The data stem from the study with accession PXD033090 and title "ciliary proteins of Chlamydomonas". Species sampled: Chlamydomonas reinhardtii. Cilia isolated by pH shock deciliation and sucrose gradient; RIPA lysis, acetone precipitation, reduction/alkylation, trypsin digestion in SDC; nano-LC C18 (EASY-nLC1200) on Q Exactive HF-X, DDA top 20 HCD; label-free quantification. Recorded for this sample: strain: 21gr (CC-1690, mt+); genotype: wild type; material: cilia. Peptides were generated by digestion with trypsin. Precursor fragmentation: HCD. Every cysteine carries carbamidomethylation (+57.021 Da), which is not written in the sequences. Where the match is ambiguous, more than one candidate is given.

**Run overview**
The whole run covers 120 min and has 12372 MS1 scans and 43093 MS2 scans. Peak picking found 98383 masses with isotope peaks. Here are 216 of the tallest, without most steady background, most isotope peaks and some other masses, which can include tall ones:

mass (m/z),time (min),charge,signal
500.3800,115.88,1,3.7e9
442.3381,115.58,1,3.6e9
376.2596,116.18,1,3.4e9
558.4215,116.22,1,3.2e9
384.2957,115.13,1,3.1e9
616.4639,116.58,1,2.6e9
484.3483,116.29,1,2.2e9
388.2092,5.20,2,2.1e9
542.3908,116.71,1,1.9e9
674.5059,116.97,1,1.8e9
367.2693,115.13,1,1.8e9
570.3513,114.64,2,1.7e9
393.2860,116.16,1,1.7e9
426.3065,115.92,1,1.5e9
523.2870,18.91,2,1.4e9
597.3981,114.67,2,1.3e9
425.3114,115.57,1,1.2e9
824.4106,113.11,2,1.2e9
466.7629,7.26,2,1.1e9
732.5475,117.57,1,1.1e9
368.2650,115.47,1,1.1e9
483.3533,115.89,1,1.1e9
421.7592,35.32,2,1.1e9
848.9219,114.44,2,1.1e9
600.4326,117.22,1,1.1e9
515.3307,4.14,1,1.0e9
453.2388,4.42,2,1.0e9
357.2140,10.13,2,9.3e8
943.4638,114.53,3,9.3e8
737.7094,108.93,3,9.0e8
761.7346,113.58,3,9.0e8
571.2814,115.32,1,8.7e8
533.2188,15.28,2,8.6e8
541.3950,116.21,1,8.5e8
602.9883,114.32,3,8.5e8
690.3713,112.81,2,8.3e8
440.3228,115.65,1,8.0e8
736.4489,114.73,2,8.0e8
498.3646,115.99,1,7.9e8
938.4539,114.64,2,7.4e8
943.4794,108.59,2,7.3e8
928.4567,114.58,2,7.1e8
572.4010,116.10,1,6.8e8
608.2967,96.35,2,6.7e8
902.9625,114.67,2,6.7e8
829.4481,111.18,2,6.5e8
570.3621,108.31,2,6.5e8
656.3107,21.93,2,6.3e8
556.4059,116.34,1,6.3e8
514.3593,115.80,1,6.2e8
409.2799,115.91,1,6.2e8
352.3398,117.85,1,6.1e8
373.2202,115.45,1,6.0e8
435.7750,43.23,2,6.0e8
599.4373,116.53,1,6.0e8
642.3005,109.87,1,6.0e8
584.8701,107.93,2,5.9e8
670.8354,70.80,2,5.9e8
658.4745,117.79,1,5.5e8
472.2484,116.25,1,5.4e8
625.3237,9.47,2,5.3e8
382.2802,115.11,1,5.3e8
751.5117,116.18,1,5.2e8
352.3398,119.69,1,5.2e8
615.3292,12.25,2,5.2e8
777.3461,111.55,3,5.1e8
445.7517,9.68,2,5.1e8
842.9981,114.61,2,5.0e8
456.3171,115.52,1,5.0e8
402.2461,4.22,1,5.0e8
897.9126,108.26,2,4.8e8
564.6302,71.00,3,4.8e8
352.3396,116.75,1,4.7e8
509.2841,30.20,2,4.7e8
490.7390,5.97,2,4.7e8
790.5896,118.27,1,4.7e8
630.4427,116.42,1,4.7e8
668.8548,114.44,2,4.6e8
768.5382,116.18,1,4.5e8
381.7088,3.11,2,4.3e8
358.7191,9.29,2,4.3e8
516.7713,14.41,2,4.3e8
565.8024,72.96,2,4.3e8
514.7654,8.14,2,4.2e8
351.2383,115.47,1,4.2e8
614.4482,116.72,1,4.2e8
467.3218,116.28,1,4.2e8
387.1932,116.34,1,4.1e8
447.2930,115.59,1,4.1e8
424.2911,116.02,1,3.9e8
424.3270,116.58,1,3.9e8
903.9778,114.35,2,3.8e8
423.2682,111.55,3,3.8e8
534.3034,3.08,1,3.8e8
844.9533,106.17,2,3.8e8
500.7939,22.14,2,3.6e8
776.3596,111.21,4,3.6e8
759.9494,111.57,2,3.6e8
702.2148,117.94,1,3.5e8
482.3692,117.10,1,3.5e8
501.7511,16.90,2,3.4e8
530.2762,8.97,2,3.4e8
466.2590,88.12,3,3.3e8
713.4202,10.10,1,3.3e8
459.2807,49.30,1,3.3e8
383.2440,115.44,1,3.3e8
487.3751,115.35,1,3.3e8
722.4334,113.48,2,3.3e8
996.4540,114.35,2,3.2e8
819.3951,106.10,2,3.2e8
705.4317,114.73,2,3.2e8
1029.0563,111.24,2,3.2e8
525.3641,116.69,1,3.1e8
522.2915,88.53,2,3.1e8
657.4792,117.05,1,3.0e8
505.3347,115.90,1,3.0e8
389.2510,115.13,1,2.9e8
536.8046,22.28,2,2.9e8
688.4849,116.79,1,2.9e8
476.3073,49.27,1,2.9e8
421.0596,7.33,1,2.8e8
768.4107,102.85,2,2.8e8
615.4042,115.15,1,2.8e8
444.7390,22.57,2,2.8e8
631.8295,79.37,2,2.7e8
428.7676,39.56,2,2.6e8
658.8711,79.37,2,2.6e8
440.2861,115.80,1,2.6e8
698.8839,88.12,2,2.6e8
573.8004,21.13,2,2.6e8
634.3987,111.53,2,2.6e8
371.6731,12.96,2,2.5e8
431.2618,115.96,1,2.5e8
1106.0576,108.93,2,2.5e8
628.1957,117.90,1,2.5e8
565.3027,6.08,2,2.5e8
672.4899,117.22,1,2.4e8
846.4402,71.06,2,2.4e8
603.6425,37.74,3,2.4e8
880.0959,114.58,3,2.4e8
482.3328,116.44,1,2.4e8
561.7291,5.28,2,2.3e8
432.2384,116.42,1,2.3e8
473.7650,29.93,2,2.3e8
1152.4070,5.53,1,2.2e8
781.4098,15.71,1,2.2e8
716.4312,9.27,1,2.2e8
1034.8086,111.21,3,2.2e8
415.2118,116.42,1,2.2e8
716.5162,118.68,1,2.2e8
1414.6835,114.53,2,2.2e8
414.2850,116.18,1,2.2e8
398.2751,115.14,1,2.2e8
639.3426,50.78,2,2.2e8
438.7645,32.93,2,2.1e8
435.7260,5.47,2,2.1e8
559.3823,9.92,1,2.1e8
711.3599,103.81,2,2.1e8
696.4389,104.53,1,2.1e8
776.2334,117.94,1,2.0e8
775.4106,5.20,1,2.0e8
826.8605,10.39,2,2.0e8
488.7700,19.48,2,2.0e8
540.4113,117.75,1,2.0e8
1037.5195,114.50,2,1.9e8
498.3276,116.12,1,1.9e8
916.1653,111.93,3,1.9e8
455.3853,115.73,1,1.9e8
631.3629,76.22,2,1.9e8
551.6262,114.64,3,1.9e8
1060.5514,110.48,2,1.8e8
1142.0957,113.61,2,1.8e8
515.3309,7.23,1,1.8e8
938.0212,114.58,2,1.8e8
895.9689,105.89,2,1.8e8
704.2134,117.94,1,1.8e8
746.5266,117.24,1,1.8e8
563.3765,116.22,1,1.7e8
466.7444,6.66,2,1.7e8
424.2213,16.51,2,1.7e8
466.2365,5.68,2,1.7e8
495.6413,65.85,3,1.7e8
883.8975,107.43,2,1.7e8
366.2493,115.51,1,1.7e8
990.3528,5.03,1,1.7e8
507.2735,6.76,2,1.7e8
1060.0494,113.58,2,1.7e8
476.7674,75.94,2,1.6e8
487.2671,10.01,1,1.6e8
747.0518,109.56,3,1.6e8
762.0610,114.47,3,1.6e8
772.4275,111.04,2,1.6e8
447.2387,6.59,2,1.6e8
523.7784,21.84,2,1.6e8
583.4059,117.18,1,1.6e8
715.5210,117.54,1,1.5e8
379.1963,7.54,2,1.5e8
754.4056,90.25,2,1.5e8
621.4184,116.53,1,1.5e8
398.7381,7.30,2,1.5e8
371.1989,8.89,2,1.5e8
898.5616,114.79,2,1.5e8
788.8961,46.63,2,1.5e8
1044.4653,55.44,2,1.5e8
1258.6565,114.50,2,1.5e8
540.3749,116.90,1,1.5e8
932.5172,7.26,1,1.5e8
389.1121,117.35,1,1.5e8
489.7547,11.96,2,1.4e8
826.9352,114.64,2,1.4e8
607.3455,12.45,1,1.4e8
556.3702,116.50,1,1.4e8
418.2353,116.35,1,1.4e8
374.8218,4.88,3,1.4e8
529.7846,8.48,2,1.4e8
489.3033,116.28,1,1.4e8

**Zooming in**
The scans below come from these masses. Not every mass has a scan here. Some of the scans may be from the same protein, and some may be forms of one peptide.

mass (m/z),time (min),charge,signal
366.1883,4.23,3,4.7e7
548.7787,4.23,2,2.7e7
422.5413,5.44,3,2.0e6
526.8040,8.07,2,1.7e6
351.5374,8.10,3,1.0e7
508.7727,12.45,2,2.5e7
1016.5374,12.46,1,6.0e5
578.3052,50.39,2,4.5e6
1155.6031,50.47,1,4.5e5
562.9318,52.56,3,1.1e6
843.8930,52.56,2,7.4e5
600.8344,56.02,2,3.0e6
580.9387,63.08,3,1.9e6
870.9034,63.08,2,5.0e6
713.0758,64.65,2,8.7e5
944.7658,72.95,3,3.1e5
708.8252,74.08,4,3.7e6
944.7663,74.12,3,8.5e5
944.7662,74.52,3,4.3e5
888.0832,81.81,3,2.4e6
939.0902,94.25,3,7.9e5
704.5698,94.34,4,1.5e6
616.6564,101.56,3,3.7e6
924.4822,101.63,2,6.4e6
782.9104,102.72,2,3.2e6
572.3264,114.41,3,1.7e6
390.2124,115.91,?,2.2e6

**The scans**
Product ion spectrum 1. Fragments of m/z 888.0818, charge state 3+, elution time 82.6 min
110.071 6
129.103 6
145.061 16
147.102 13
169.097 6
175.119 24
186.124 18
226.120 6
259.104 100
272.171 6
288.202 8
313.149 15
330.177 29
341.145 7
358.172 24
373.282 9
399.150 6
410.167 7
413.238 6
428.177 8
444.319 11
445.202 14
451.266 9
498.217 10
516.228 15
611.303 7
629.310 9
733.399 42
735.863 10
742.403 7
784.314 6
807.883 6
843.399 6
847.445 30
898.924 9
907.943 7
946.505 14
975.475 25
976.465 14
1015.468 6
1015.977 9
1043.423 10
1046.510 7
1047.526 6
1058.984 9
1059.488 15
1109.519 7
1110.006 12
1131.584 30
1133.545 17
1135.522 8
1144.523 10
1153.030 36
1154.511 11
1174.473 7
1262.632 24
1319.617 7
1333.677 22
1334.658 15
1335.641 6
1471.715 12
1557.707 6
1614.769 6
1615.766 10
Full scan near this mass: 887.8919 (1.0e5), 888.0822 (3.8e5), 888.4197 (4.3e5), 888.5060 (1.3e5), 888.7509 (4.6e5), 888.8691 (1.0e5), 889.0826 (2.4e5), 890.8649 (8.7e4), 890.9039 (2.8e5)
Peak labels: {"y1 +R": 175.119, "y2 +L": 288.202, "y3 +Y": 451.266, "y6 +PNA": 733.399, "y7 +N": 847.445, "y8 +V": 946.505, "y10 +GQ": 1131.584, "y11 +M": 1262.632, "y12 +A": 1333.677, "y13^2 +H": 735.863, "y15 +GS": 1614.769, "y15^2": 807.883, "y16^2 +A": 843.399, "y19^2 +SEQ": 1015.468, "y20^2 +S": 1058.984, "y21^2 +T": 1109.519, "y22^2 +S": 1153.030, "b2 +SG": 145.061, "b3 +N": 259.104, "b4 +V": 358.172, "b5 +S": 445.202, "y17-NH3^2": 898.924, "y22-NH3^2": 1144.523, "b4-NH3": 341.145, "b5-NH3": 428.177, "a4": 330.177, "imm. H": 110.071, "y19^2 iso1": 1015.977, "y20^2 iso1": 1059.488, "y15 iso1": 1615.766}
Sequence: SGNVSTSSEQAGSHAMGQVNPNAYLR 99%

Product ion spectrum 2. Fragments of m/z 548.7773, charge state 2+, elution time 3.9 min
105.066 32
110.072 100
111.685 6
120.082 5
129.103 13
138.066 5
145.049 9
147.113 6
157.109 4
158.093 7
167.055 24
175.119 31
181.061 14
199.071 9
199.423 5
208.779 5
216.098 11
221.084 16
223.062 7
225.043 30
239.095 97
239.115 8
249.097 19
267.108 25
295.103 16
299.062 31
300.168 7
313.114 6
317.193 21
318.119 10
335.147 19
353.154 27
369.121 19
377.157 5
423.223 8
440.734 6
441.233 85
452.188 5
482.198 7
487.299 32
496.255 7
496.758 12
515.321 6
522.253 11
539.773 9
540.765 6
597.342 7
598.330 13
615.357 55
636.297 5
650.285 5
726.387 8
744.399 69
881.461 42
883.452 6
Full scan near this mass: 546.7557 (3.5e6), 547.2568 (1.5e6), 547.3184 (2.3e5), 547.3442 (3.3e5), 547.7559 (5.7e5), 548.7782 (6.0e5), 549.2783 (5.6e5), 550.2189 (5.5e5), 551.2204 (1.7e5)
Peak labels: {"y1 +R": 175.119, "y3 +AA": 317.193, "y5 +GI": 487.299, "y6 +Q": 615.357, "y7 +E": 744.399, "y8 +H": 881.461, "y8^2": 441.233, "b2 +SQ": 216.098, "b3 +H": 353.154, "b4 +E": 482.198, "y1-H2O": 157.109, "y1-NH3": 158.093, "y3-NH3": 300.168, "y6-NH3": 598.330, "y7-H2O": 726.387, "y9-H2O^2": 496.255, "b2-NH3": 199.071, "b3-H2O": 335.147, "precursor-H2O^2": 539.773, "int(HE-CO)": 239.115, "int(HE-H2O)": 249.097, "int(HE)": 267.108, "int(HEQG)": 452.188, "imm. H": 110.072}
Sequence: SQHEQGIAAR 99%

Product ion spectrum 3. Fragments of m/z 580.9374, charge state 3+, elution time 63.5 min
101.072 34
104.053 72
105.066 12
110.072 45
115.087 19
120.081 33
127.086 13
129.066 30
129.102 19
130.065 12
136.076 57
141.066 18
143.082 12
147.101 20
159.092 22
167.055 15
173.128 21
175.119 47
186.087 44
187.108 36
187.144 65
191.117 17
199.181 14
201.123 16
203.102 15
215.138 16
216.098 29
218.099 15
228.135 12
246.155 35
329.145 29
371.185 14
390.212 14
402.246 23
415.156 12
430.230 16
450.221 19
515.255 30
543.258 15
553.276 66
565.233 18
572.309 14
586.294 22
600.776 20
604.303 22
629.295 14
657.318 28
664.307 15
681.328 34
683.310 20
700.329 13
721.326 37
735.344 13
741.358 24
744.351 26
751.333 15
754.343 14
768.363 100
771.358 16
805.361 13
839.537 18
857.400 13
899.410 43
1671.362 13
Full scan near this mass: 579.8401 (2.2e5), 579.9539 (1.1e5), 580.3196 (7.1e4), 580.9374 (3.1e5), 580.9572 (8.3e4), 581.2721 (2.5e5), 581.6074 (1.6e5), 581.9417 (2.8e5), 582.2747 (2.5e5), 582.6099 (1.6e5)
Peak labels: {"y1 +R": 175.119, "y3 +NT": 390.212, "y4 +Y": 553.276, "y5 +Q": 681.328, "y6 +S": 768.363, "y7 +M": 899.410, "b2 +TL": 215.138, "b6": 629.295, "b7 +A": 700.329, "b8 +A": 771.358, "y5-NH3": 664.307, "y6-NH3": 751.333, "b7-NH3": 683.310, "b8-NH3": 754.343, "a2": 187.144, "int(DAAA)": 329.145, "int(NNDA)": 415.156, "imm. Q": 101.072, "imm. M": 104.053, "imm. Y": 136.076}
Sequence: TLNNDAAAAMSQYNTR 99%

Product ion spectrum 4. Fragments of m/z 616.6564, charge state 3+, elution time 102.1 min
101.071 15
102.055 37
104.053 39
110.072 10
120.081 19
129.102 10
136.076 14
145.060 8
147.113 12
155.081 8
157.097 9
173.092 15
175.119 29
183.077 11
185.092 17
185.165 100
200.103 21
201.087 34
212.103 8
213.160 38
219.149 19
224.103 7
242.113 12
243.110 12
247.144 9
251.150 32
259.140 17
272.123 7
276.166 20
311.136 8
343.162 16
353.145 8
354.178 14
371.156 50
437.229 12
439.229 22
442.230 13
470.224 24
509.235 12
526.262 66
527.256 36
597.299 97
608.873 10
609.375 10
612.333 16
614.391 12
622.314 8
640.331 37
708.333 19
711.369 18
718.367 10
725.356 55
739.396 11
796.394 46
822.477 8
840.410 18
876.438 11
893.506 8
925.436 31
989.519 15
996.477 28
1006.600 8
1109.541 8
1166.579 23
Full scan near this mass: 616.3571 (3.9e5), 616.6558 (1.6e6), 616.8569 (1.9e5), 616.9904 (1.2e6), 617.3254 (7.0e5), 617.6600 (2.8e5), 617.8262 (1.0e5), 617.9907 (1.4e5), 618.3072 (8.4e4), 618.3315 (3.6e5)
Peak labels: {"y1 +R": 175.119, "y2 +T": 276.166, "y3 +Y": 439.229, "y4 +S": 526.262, "y5 +A": 597.299, "y6 +Q": 725.356, "y7 +A": 796.394, "y8 +E": 925.436, "y9 +A": 996.477, "y11 +GL": 1166.579, "b2 +VL": 213.160, "b8": 739.396, "y2-NH3": 259.140, "y4-NH3": 509.235, "y6-NH3": 708.333, "y6-H2O^2": 354.178, "a2": 185.165, "int(VG-CO)": 129.102, "int(SG)": 145.060, "int(VG)": 157.097, "int(AE-CO)": 173.092, "int(AE-H2O)": 183.077, "int(PS)": 185.092, "int(AQ)": 200.103, "int(AE)": 201.087, "int(PSG-H2O)": 224.103, "int(PSG)": 242.113, "int(AEA)": 272.123, "int(GEVG)": 343.162, "int(PSGE)": 371.156, "int(PSGEV)": 470.224, "imm. Q": 101.071, "imm. E": 102.055, "imm. Y": 136.076}
Sequence: VLPSGEVGLAEAQASYTR 99%

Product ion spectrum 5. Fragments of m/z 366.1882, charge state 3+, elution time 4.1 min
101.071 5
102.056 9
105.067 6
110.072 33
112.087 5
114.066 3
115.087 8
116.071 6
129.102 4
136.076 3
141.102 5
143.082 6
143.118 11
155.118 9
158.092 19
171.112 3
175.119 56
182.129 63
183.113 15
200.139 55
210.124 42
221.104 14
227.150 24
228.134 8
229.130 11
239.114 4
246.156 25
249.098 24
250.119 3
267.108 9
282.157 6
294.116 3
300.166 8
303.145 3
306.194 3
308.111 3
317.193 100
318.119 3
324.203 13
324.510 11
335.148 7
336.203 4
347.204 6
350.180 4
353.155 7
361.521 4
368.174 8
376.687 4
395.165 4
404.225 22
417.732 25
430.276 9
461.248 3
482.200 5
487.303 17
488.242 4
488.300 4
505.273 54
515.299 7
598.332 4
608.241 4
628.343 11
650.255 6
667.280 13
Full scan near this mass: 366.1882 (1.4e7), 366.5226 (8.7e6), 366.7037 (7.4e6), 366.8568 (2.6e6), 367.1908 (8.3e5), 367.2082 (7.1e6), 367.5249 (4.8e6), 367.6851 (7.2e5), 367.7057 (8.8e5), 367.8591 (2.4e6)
The same neutral mass as scan 2, in a different charge state and at about the same time. The peaks in common include that scan's b3, b4, y1, y3 and y5.
Peak labels: {"y1 +R": 175.119, "y2 +A": 246.156, "y3 +A": 317.193, "y4 +I": 430.276, "y5 +G": 487.303, "b3 +SQH": 353.155, "b4 +E": 482.200, "b6 +QG": 667.280, "y1-NH3": 158.092, "y2-NH3": 229.130, "y3-NH3": 300.166, "y6-NH3": 598.332, "b3-H2O": 335.148, "b6-NH3": 650.255, "int(QHE)": 395.165, "imm. Q": 101.071, "imm. E": 102.056, "imm. H": 110.072, "imm. R-NH3": 112.087}
Sequence: SQHEQGIAAR 99%

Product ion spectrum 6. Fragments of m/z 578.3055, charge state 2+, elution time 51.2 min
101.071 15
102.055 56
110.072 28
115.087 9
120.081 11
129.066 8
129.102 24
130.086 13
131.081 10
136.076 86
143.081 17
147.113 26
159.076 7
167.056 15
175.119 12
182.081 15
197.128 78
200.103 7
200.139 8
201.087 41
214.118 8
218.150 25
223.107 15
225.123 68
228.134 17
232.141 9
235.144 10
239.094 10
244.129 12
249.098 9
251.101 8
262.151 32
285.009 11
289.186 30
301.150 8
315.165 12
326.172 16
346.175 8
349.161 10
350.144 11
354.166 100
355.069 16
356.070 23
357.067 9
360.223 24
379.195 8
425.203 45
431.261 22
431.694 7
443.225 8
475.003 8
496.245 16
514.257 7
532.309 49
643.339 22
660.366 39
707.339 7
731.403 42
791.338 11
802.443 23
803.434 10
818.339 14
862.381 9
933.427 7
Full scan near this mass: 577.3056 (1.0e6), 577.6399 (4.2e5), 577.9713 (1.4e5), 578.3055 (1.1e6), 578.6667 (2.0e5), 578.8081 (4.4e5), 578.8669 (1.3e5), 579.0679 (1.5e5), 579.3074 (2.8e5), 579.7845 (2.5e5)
Peak labels: {"y1 +K": 147.113, "y2 +A": 218.150, "y3 +A": 289.186, "y4 +A": 360.223, "y5 +A": 431.261, "y6 +T": 532.309, "y7 +Q": 660.366, "y8 +A": 731.403, "y9 +A": 802.443, "b2 +(pyro)-QL": 225.123, "b3 +E": 354.166, "b4 +A": 425.203, "b5 +A": 496.245, "y1-H2O": 129.102, "y1-NH3": 130.086, "y2-H2O": 200.139, "y7-NH3": 643.339, "b7-H2O": 707.339, "a2": 197.128, "a3": 326.172, "int(AA-CO)": 115.087, "int(AA)": 143.081, "int(AQ)": 200.103, "int(EA)": 201.087, "int(AAA)": 214.118, "int(TAA)": 244.129, "int(AQT)": 301.150, "int(TAAA)": 315.165, "imm. Q": 101.071, "imm. E": 102.055}
Sequence: (pyro)-QLEAAQTAAAAK 99%

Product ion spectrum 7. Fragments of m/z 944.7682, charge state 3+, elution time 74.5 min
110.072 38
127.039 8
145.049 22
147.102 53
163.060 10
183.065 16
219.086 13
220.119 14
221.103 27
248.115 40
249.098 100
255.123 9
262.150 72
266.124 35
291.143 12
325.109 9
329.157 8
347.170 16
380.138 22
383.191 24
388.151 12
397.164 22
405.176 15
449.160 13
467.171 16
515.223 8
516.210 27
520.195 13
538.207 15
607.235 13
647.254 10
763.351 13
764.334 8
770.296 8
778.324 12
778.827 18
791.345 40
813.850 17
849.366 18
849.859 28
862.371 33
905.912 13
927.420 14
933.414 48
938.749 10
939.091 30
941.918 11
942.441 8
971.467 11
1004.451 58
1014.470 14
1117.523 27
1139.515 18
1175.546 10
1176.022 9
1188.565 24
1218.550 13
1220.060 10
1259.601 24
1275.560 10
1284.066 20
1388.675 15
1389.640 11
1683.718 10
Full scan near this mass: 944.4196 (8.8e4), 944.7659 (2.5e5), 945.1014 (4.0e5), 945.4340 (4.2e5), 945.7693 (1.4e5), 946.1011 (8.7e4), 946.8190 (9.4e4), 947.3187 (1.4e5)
Peak labels: {"y2 +SR": 262.150, "y7": 791.345, "y8 +A": 862.371, "y9 +A": 933.414, "y10 +A": 1004.451, "y11 +L": 1117.523, "y12 +A": 1188.565, "y13 +A": 1259.601, "y14 +E": 1388.675, "y15^2 +H": 763.351, "y21^2": 1014.470, "y23^2 +SY": 1139.515, "y25^2 +SA": 1218.550, "y26^2 +M": 1284.066, "b2 +QH": 266.124, "b3 +M": 397.164, "y26-NH3^2": 1275.560, "b2-H2O": 248.115, "b2-NH3": 249.098, "b3-NH3": 380.138, "b4-NH3": 467.171, "b5-NH3": 538.207, "b15-H2O^2": 778.324, "b15-NH3^2": 778.827, "b16-H2O^2": 813.850, "b17-H2O^2": 849.366, "b17-NH3^2": 849.859, "b18-H2O^2": 905.912, "b19-NH3^2": 941.918, "b25-NH3^2": 1220.060, "precursor-H2O^3": 938.749, "precursor-NH3^3": 939.091, "imm. H": 110.072}
Sequence: QHMSASYSSGLASHEAALAAAGGHYDSR 99%

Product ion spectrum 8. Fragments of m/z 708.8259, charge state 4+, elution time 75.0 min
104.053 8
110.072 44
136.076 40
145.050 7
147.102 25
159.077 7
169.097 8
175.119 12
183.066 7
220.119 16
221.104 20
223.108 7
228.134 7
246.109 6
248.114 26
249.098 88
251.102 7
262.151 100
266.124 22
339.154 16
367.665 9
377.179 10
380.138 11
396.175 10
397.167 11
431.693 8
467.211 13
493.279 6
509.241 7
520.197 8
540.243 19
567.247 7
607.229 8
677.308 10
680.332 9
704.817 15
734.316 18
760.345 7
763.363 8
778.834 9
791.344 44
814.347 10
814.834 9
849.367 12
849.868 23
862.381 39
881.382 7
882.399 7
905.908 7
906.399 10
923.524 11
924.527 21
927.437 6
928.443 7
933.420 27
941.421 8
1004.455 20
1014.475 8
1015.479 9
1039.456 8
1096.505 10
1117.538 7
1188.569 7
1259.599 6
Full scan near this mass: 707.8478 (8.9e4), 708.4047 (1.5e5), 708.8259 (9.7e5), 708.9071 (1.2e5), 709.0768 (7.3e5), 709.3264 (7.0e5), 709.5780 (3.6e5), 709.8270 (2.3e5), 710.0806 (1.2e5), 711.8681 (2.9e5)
The same neutral mass as scan 7, at another charge and at about the same time. The peaks in common include scan 7's y8, y9, y10, y11, y12, y13, y15^2 and y21^2.
Peak labels: {"y1 +R": 175.119, "y2 +S": 262.151, "y3 +D": 377.179, "y4 +Y": 540.243, "y5 +H": 677.308, "y5^2": 339.154, "y6 +G": 734.316, "y6^2": 367.665, "y7 +G": 791.344, "y7^2": 396.175, "y8 +A": 862.381, "y8^2": 431.693, "y9 +A": 933.420, "y9^2": 467.211, "y10 +A": 1004.455, "y11 +L": 1117.538, "y12 +A": 1188.569, "y13 +A": 1259.599, "y15^2 +HE": 763.363, "y15^3": 509.241, "y19^2": 927.437, "y21^2 +SS": 1014.475, "b2 +QH": 266.124, "b3 +M": 397.167, "b2-H2O": 248.114, "b2-NH3": 249.098, "b3-NH3": 380.138, "b15-NH3^2": 778.834, "b16-NH3^2": 814.347, "b17-H2O^2": 849.367, "b17-NH3^2": 849.868, "b18-H2O^2": 905.908, "b18-NH3^2": 906.399, "b19-H2O^2": 941.421, "int(SA)": 159.077, "int(SY-CO)": 223.108, "int(SAS)": 246.109, "int(SY)": 251.102, "imm. M": 104.053, "imm. H": 110.072, "imm. Y": 136.076}
Sequence: QHMSASYSSGLASHEAALAAAGGHYDSR 99%

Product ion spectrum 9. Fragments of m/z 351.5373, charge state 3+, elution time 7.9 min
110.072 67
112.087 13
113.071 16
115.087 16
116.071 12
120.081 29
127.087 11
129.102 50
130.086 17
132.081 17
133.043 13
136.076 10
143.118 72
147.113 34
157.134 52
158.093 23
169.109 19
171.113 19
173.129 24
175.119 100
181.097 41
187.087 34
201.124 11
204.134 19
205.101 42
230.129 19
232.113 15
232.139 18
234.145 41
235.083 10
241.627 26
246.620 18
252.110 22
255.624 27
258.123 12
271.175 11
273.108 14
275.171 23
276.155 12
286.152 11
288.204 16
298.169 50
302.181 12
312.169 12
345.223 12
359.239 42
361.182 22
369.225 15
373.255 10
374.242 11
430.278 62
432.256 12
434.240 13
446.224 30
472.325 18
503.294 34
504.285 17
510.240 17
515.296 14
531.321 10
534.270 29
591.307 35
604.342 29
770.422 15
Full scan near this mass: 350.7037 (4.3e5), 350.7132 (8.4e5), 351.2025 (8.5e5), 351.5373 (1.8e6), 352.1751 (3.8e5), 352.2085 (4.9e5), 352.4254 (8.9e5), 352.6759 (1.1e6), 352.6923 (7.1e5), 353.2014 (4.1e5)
Peak labels: {"y1 +R": 175.119, "y2 +I": 288.204, "y3 +A": 359.239, "y4 +A": 430.278, "b3^2 +HRD": 205.101, "b4 +T": 510.240, "b4^2": 255.624, "b5^2 +L": 312.169, "y1-NH3": 158.093, "y2-NH3": 271.175, "b2-H2O": 276.155, "b4-H2O^2": 246.620, "imm. H": 110.072, "imm. R-NH3": 112.087}
Sequence: HRDTLAAIR 99%

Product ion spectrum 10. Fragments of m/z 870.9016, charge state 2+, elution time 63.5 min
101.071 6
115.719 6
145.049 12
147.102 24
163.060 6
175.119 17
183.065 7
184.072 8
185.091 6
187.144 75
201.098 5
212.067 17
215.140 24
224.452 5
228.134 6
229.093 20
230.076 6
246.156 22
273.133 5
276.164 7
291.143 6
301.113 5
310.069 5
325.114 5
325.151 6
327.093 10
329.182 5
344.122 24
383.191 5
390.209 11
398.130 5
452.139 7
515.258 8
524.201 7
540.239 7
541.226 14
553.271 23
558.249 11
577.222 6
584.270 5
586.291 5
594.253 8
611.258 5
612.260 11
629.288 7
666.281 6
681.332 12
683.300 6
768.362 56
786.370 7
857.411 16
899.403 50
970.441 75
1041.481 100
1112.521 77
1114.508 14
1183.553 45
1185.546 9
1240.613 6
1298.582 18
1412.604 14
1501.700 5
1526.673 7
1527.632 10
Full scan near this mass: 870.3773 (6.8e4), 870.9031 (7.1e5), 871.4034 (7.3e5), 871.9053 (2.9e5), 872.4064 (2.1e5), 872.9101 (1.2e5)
The same neutral mass as scan 3, in a different charge state and at about the same time. Recurring here: scan 3's b2, b6, y1, y3, y4, y5, y6 and y7.
Peak labels: {"y1 +R": 175.119, "y2 +T": 276.164, "y3 +N": 390.209, "y4 +Y": 553.271, "y5 +Q": 681.332, "y6 +S": 768.362, "y7 +M": 899.403, "y8 +A": 970.441, "y9 +A": 1041.481, "y10 +A": 1112.521, "y11 +A": 1183.553, "y12 +D": 1298.582, "y13 +N": 1412.604, "y14 +N": 1526.673, "b2 +TL": 215.140, "b3 +N": 329.182, "b5 +ND": 558.249, "b6 +A": 629.288, "b5-H2O": 540.239, "b5-NH3": 541.226, "b6-NH3": 612.260, "b7-NH3": 683.300, "a2": 187.144, "int(NN-CO)": 201.098, "int(LN)": 228.134, "int(NN)": 229.093, "int(ND)": 230.076, "int(NDA)": 301.113, "int(NND)": 344.122, "imm. Q": 101.071}
Sequence: TLNNDAAAAMSQYNTR 99%

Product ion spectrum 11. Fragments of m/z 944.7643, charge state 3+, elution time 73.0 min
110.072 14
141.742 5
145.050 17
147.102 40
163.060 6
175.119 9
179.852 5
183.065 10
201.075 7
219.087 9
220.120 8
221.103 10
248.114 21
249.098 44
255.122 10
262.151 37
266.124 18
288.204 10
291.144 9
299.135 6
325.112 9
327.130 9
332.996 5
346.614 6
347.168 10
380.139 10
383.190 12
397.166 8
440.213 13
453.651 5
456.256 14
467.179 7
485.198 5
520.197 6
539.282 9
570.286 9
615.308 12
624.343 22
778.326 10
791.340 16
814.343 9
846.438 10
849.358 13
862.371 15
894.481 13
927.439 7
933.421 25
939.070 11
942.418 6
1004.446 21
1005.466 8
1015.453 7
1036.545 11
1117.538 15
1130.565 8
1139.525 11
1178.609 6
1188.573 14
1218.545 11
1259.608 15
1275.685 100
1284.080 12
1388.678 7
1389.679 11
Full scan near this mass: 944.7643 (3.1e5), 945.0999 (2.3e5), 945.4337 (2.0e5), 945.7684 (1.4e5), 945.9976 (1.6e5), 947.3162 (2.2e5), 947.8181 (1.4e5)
Same neutral mass as scan 8, in a different charge state, but 2 min earlier. Recurring here: scan 8's y7, y8, y9, y10, y11, y12, y13 and y19^2.
Peak labels: {"y1 +R": 175.119, "y2 +S": 262.151, "y7": 791.340, "y8 +A": 862.371, "y9 +A": 933.421, "y10 +A": 1004.446, "y11 +L": 1117.538, "y12 +A": 1188.573, "y13 +A": 1259.608, "y19^2": 927.439, "y23^2": 1139.525, "y25^2 +SA": 1218.545, "y26^2 +M": 1284.080, "b2 +QH": 266.124, "b3 +M": 397.166, "y21-H2O^2": 1005.466, "b2-H2O": 248.114, "b2-NH3": 249.098, "b3-NH3": 380.139, "b15-H2O^2": 778.326, "b16-NH3^2": 814.343, "b17-H2O^2": 849.358, "imm. H": 110.072}
Sequence: QHMSASYSSGLASHEAALAAAGGHYDSR 99%

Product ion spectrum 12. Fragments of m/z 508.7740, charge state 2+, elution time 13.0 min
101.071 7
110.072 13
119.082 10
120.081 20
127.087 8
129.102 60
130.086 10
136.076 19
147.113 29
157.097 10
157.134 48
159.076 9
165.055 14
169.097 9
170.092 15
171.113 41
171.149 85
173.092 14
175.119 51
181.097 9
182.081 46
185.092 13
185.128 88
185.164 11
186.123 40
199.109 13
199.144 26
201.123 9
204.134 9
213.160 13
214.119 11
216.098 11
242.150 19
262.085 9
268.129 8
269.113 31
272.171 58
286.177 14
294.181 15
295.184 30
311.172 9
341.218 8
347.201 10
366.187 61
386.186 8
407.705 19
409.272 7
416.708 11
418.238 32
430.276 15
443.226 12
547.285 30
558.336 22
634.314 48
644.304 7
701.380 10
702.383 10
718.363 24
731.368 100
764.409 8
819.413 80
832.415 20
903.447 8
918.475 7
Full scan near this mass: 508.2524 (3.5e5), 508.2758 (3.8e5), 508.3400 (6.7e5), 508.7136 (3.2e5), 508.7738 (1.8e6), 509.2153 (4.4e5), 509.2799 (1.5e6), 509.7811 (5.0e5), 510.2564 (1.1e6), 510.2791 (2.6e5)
Peak labels: {"y1 +R": 175.119, "y3 +TA": 347.201, "y4 +A": 418.238, "y5 +E": 547.285, "y6 +S": 634.314, "y7 +P": 731.368, "y7^2": 366.187, "y8 +T": 832.415, "y8^2": 416.708, "y9 +A": 903.447, "b2 +LA": 185.128, "b3 +T": 286.177, "y8-H2O^2": 407.705, "y9-H2O^2": 443.226, "a2": 157.134}
Sequence: LATPSEATAR 99%

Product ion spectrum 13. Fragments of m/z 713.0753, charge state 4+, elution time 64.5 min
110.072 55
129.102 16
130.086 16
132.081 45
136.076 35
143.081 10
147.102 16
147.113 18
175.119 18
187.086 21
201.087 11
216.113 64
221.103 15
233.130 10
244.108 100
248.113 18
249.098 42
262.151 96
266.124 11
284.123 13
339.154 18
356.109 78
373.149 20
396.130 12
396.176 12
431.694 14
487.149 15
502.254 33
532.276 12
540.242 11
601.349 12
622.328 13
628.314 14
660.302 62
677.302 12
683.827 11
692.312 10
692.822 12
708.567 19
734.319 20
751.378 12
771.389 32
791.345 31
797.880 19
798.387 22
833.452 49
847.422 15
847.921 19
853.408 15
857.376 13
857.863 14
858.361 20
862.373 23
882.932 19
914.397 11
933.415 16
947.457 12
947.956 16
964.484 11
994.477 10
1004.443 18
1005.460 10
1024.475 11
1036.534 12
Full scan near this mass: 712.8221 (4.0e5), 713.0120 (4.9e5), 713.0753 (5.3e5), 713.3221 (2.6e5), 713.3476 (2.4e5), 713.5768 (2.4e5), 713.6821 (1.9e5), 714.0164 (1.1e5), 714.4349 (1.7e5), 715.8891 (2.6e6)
Peak labels: {"y1 +R": 175.119, "y2 +S": 262.151, "y4 +YD": 540.242, "y5 +H": 677.302, "y5^2": 339.154, "y6 +G": 734.319, "y7 +G": 791.345, "y7^2": 396.176, "y8 +A": 862.373, "y8^2": 431.694, "y9 +A": 933.415, "y10 +A": 1004.443, "b2 +QH": 266.124, "y16-H2O^2": 797.880, "b2-H2O": 248.113, "b2-NH3": 249.098, "b3-NH3": 396.130, "b17-H2O^2": 857.376, "b17-NH3^2": 857.863, "b18-NH3^2": 914.397, "precursor-NH3^4": 708.567, "imm. H": 110.072, "imm. Y": 136.076, "y16-H2O^2 iso1": 798.387, "b17-NH3^2 iso1": 858.361}
Sequence: QHM(ox)SASYSSGLASHEAALAAAGGHYDSR via the M+1 peak 90%

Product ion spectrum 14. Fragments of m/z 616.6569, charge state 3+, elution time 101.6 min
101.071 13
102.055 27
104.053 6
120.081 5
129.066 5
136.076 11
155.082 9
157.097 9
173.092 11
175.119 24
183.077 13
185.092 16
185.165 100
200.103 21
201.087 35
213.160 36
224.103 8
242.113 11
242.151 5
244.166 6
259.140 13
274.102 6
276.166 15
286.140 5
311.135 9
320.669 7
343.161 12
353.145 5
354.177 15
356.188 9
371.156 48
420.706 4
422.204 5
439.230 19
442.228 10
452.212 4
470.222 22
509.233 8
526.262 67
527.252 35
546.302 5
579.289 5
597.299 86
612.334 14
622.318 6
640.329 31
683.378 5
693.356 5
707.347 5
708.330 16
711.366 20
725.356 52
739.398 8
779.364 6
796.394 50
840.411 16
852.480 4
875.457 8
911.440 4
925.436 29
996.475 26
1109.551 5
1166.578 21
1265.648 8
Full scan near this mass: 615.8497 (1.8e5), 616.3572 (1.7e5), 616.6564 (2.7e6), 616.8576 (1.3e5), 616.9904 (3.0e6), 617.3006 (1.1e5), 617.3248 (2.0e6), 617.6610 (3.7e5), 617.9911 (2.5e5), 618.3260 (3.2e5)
Same precursor as scan 4. The peaks in common include scan 4's y3, y4, y5, y6, y7, y8, y9 and y11.
Peak labels: {"y1 +R": 175.119, "y2 +T": 276.166, "y3 +Y": 439.230, "y4 +S": 526.262, "y5 +A": 597.299, "y6 +Q": 725.356, "y7 +A": 796.394, "y8 +E": 925.436, "y9 +A": 996.475, "y10 +L": 1109.551, "y11 +G": 1166.578, "y12 +V": 1265.648, "b2 +VL": 213.160, "b8": 739.398, "b9 +L": 852.480, "y2-NH3": 259.140, "y3-NH3": 422.204, "y4-NH3": 509.233, "y5-H2O": 579.289, "y6-H2O": 707.347, "y6-NH3": 708.330, "y6-H2O^2": 354.177, "y7-NH3": 779.364, "a2": 185.165, "int(VG)": 157.097, "int(AE-CO)": 173.092, "int(AE-H2O)": 183.077, "int(PS)": 185.092, "int(AQ)": 200.103, "int(AE)": 201.087, "int(PSG-H2O)": 224.103, "int(PSG)": 242.113, "int(GLA)": 242.151, "int(SGE)": 274.102, "int(GEV)": 286.140, "int(GEVG)": 343.161, "int(PSGE)": 371.156, "int(PSGEV)": 470.222, "imm. Q": 101.071, "imm. E": 102.055, "imm. Y": 136.076}
Sequence: VLPSGEVGLAEAQASYTR 99%

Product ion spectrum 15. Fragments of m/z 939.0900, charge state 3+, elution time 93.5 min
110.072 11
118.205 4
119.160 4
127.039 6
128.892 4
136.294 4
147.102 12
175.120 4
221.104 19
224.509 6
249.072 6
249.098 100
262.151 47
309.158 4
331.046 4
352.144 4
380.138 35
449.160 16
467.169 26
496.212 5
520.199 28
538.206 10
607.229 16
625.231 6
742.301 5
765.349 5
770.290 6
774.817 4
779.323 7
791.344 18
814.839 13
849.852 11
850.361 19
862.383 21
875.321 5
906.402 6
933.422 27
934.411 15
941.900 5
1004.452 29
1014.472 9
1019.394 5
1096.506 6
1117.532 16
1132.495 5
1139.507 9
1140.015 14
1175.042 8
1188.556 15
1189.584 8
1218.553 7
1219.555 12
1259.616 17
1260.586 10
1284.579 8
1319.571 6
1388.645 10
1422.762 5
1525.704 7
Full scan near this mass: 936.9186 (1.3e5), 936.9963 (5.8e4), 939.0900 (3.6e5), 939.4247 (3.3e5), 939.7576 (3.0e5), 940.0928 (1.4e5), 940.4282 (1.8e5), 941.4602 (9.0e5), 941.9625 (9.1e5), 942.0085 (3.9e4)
Against scan 11, the neutral mass is about 17.02 Da lighter. The peaks in common include that scan's y8, y9, y10, y11, y12, y13, y23^2 and y25^2. Shifted by that mass: that scan's b2 to 249.098, b3 to 380.138.
Peak labels: {"y1 +R": 175.120, "y2 +S": 262.151, "y7": 791.344, "y8 +A": 862.383, "y9 +A": 933.422, "y10 +A": 1004.452, "y11 +L": 1117.532, "y12 +A": 1188.556, "y13 +A": 1259.616, "y14 +E": 1388.645, "y15 +H": 1525.704, "y21^2": 1014.472, "y23^2 +SY": 1139.507, "y24^2 +A": 1175.042, "y25^2 +S": 1218.553, "b2 +(pyro)-QH": 249.098, "b3 +M": 380.138, "b4 +S": 467.169, "b5 +A": 538.206, "b6 +S": 625.231, "b8 +YS": 875.321, "b10 +SG": 1019.394, "b17^2": 849.852, "b18^2 +L": 906.402, "b4-H2O": 449.160, "b5-H2O": 520.199, "b6-H2O": 607.229, "b7-H2O": 770.290, "a2": 221.104, "a3": 352.144, "imm. H": 110.072, "b17^2 iso1": 850.361, "y23^2 iso1": 1140.015}
Sequence: (pyro)-QHMSASYSSGLASHEAALAAAGGHYDSR 99%

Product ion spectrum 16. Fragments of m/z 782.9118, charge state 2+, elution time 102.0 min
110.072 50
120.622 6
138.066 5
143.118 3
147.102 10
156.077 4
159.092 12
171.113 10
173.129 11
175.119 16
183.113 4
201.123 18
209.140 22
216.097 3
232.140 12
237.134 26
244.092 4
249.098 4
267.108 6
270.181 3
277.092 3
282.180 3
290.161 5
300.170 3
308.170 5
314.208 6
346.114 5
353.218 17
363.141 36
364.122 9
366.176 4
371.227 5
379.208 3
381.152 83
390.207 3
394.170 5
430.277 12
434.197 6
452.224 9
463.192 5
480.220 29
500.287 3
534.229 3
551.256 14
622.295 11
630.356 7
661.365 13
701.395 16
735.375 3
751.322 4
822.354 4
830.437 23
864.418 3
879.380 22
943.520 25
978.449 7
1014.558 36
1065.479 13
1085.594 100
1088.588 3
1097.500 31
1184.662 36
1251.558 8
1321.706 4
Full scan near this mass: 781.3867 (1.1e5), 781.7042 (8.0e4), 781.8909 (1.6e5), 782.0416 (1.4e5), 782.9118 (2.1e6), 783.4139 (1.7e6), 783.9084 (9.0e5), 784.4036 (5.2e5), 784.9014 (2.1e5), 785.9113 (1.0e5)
Peak labels: {"y1 +R": 175.119, "y4 +AAL": 430.277, "y6 +AE": 630.356, "y7 +A": 701.395, "y8 +E": 830.437, "y9 +L": 943.520, "y10 +A": 1014.558, "y11 +A": 1085.594, "y12 +V": 1184.662, "y13^2 +H": 661.365, "b2 +NE": 244.092, "b3 +H": 381.152, "b4 +V": 480.220, "b5 +A": 551.256, "b6 +A": 622.295, "b7 +L": 735.375, "b8 +E": 864.418, "b3-H2O": 363.141, "b3-NH3": 364.122, "b4-NH3": 463.192, "b5-NH3": 534.229, "a2": 216.097, "a4": 452.224, "int(VA-CO)": 143.118, "int(VA)": 171.113, "int(HV-CO)": 209.140, "int(HV)": 237.134, "int(EH-H2O)": 249.098, "int(EH)": 267.108, "int(HVA)": 308.170, "int(EHV)": 366.176, "int(HVAA)": 379.208, "imm. H": 110.072}
Sequence: NEHVAALEAAEAALR 99%

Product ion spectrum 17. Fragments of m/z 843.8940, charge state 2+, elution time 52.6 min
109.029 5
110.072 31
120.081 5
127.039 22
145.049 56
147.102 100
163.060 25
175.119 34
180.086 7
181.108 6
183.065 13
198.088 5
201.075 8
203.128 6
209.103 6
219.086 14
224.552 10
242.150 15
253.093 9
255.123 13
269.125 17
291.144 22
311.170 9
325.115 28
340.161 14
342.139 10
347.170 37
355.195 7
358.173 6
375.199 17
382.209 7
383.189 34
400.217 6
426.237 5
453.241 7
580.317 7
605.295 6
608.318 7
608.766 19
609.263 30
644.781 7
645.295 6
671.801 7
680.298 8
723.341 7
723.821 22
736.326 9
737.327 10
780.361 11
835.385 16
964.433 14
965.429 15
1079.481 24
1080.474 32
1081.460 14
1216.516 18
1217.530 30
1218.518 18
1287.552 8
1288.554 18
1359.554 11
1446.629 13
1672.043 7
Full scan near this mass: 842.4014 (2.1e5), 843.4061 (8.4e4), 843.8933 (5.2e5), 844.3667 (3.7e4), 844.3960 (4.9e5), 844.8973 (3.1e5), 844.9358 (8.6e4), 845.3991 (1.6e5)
Peak labels: {"y1 +R": 175.119, "y3 +AE": 375.199, "y5 +TE": 605.295, "y6 +M": 736.326, "y7 +V": 835.385, "y8 +E": 964.433, "y9 +D": 1079.481, "y10 +H": 1216.516, "y10^2": 608.766, "y11 +A": 1287.552, "b3 +GAL": 242.150, "b5 +SA": 400.217, "b7 +AH": 608.318, "b8 +D": 723.341, "y3-NH3": 358.173, "b4-H2O": 311.170, "b5-H2O": 382.209, "b6-H2O": 453.241, "a7": 580.317, "imm. H": 110.072, "y8 iso1": 965.429}
Sequence: GALSAAHDEVMTEAER 99%

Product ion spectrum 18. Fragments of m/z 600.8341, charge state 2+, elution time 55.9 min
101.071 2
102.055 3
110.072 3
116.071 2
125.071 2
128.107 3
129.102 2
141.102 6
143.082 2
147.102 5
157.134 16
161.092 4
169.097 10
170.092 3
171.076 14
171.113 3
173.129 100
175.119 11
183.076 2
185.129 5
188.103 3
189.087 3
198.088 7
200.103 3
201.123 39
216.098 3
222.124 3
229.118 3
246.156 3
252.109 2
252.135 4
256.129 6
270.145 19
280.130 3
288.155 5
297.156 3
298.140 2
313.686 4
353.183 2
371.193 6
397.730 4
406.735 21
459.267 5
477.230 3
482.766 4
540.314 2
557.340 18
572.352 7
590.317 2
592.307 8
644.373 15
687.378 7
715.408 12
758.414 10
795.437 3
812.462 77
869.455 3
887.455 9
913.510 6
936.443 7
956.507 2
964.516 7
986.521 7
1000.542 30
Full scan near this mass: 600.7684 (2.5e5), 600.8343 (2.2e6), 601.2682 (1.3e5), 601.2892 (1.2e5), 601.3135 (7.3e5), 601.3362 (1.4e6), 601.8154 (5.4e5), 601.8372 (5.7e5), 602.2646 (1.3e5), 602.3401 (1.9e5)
Peak labels: {"y1 +R": 175.119, "y2 +A": 246.156, "y5 +PLT": 557.340, "y6 +S": 644.373, "y7 +A": 715.408, "y8 +P": 812.462, "y8^2": 406.735, "y9 +T": 913.510, "y10 +S": 1000.542, "b2 +SI": 201.123, "b3 +S": 288.155, "y5-NH3": 540.314, "y6-H2O^2": 313.686, "y8-NH3": 795.437, "y8-H2O^2": 397.730, "b3-H2O": 270.145, "b4-H2O": 371.193, "a2": 173.129, "int(PA-CO)": 141.102, "int(ST-CO)": 161.092, "int(PA)": 169.097, "int(ST-H2O)": 171.076, "int(ST)": 189.087, "int(PAS)": 256.129, "int(PASP)": 353.183}
Sequence: SISTPASPLTAR 99%

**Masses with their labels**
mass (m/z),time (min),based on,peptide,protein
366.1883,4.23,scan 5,SQHEQGIAAR,Uncharacterized protein (A8IVW2)
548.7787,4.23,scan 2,SQHEQGIAAR,Uncharacterized protein (A8IVW2)
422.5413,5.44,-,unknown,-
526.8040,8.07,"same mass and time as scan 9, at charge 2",HRDTLAAIR,Uncharacterized protein (A8IVW2)
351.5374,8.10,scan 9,HRDTLAAIR,Uncharacterized protein (A8IVW2)
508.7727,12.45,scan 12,LATPSEATAR,Uncharacterized protein (A8IVW2)
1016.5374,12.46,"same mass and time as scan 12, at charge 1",LATPSEATAR,Uncharacterized protein (A8IVW2)
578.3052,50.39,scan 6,(pyro)-QLEAAQTAAAAK,Uncharacterized protein (A8IVW2)
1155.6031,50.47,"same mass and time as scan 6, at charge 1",(pyro)-QLEAAQTAAAAK,Uncharacterized protein (A8IVW2)
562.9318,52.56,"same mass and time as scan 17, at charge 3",GALSAAHDEVMTEAER,Uncharacterized protein (A8IVW2)
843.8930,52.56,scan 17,GALSAAHDEVMTEAER,Uncharacterized protein (A8IVW2)
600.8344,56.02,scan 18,SISTPASPLTAR,Uncharacterized protein (A8IVW2)
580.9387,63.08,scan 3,TLNNDAAAAMSQYNTR,Uncharacterized protein (A8IVW2)
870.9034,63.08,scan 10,TLNNDAAAAMSQYNTR,Uncharacterized protein (A8IVW2)
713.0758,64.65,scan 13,QHM(ox)SASYSSGLASHEAALAAAGGHYDSR via the M+1 peak,Uncharacterized protein (A8IVW2)
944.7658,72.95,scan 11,QHMSASYSSGLASHEAALAAAGGHYDSR,Uncharacterized protein (A8IVW2)
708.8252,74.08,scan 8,QHMSASYSSGLASHEAALAAAGGHYDSR,Uncharacterized protein (A8IVW2)
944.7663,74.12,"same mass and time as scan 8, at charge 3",QHMSASYSSGLASHEAALAAAGGHYDSR,Uncharacterized protein (A8IVW2)
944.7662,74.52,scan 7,QHMSASYSSGLASHEAALAAAGGHYDSR,Uncharacterized protein (A8IVW2)
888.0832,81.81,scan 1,SGNVSTSSEQAGSHAMGQVNPNAYLR,Uncharacterized protein (A8IVW2)
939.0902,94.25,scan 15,(pyro)-QHMSASYSSGLASHEAALAAAGGHYDSR,Uncharacterized protein (A8IVW2)
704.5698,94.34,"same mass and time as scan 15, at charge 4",(pyro)-QHMSASYSSGLASHEAALAAAGGHYDSR,Uncharacterized protein (A8IVW2)
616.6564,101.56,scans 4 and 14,VLPSGEVGLAEAQASYTR,Uncharacterized protein (A8IVW2)
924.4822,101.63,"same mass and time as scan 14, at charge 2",VLPSGEVGLAEAQASYTR,Uncharacterized protein (A8IVW2)
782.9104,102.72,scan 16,NEHVAALEAAEAALR,Uncharacterized protein (A8IVW2)
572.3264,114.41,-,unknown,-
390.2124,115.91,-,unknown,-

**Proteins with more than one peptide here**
- Scans 1, 2, 3, 4, 5, 6, 7, 8, 9, 10, 11, 12, 13, 14, 15, 16, 17 and 18: 11 peptides of Uncharacterized protein (CHLRE_12g531800v5, A8IVW2). These scans cover residues 169-210, 223-244, 264-273, 318-333, 337-348, 360-377, 384-398, 409-436 and 452-460 of its 507 residues.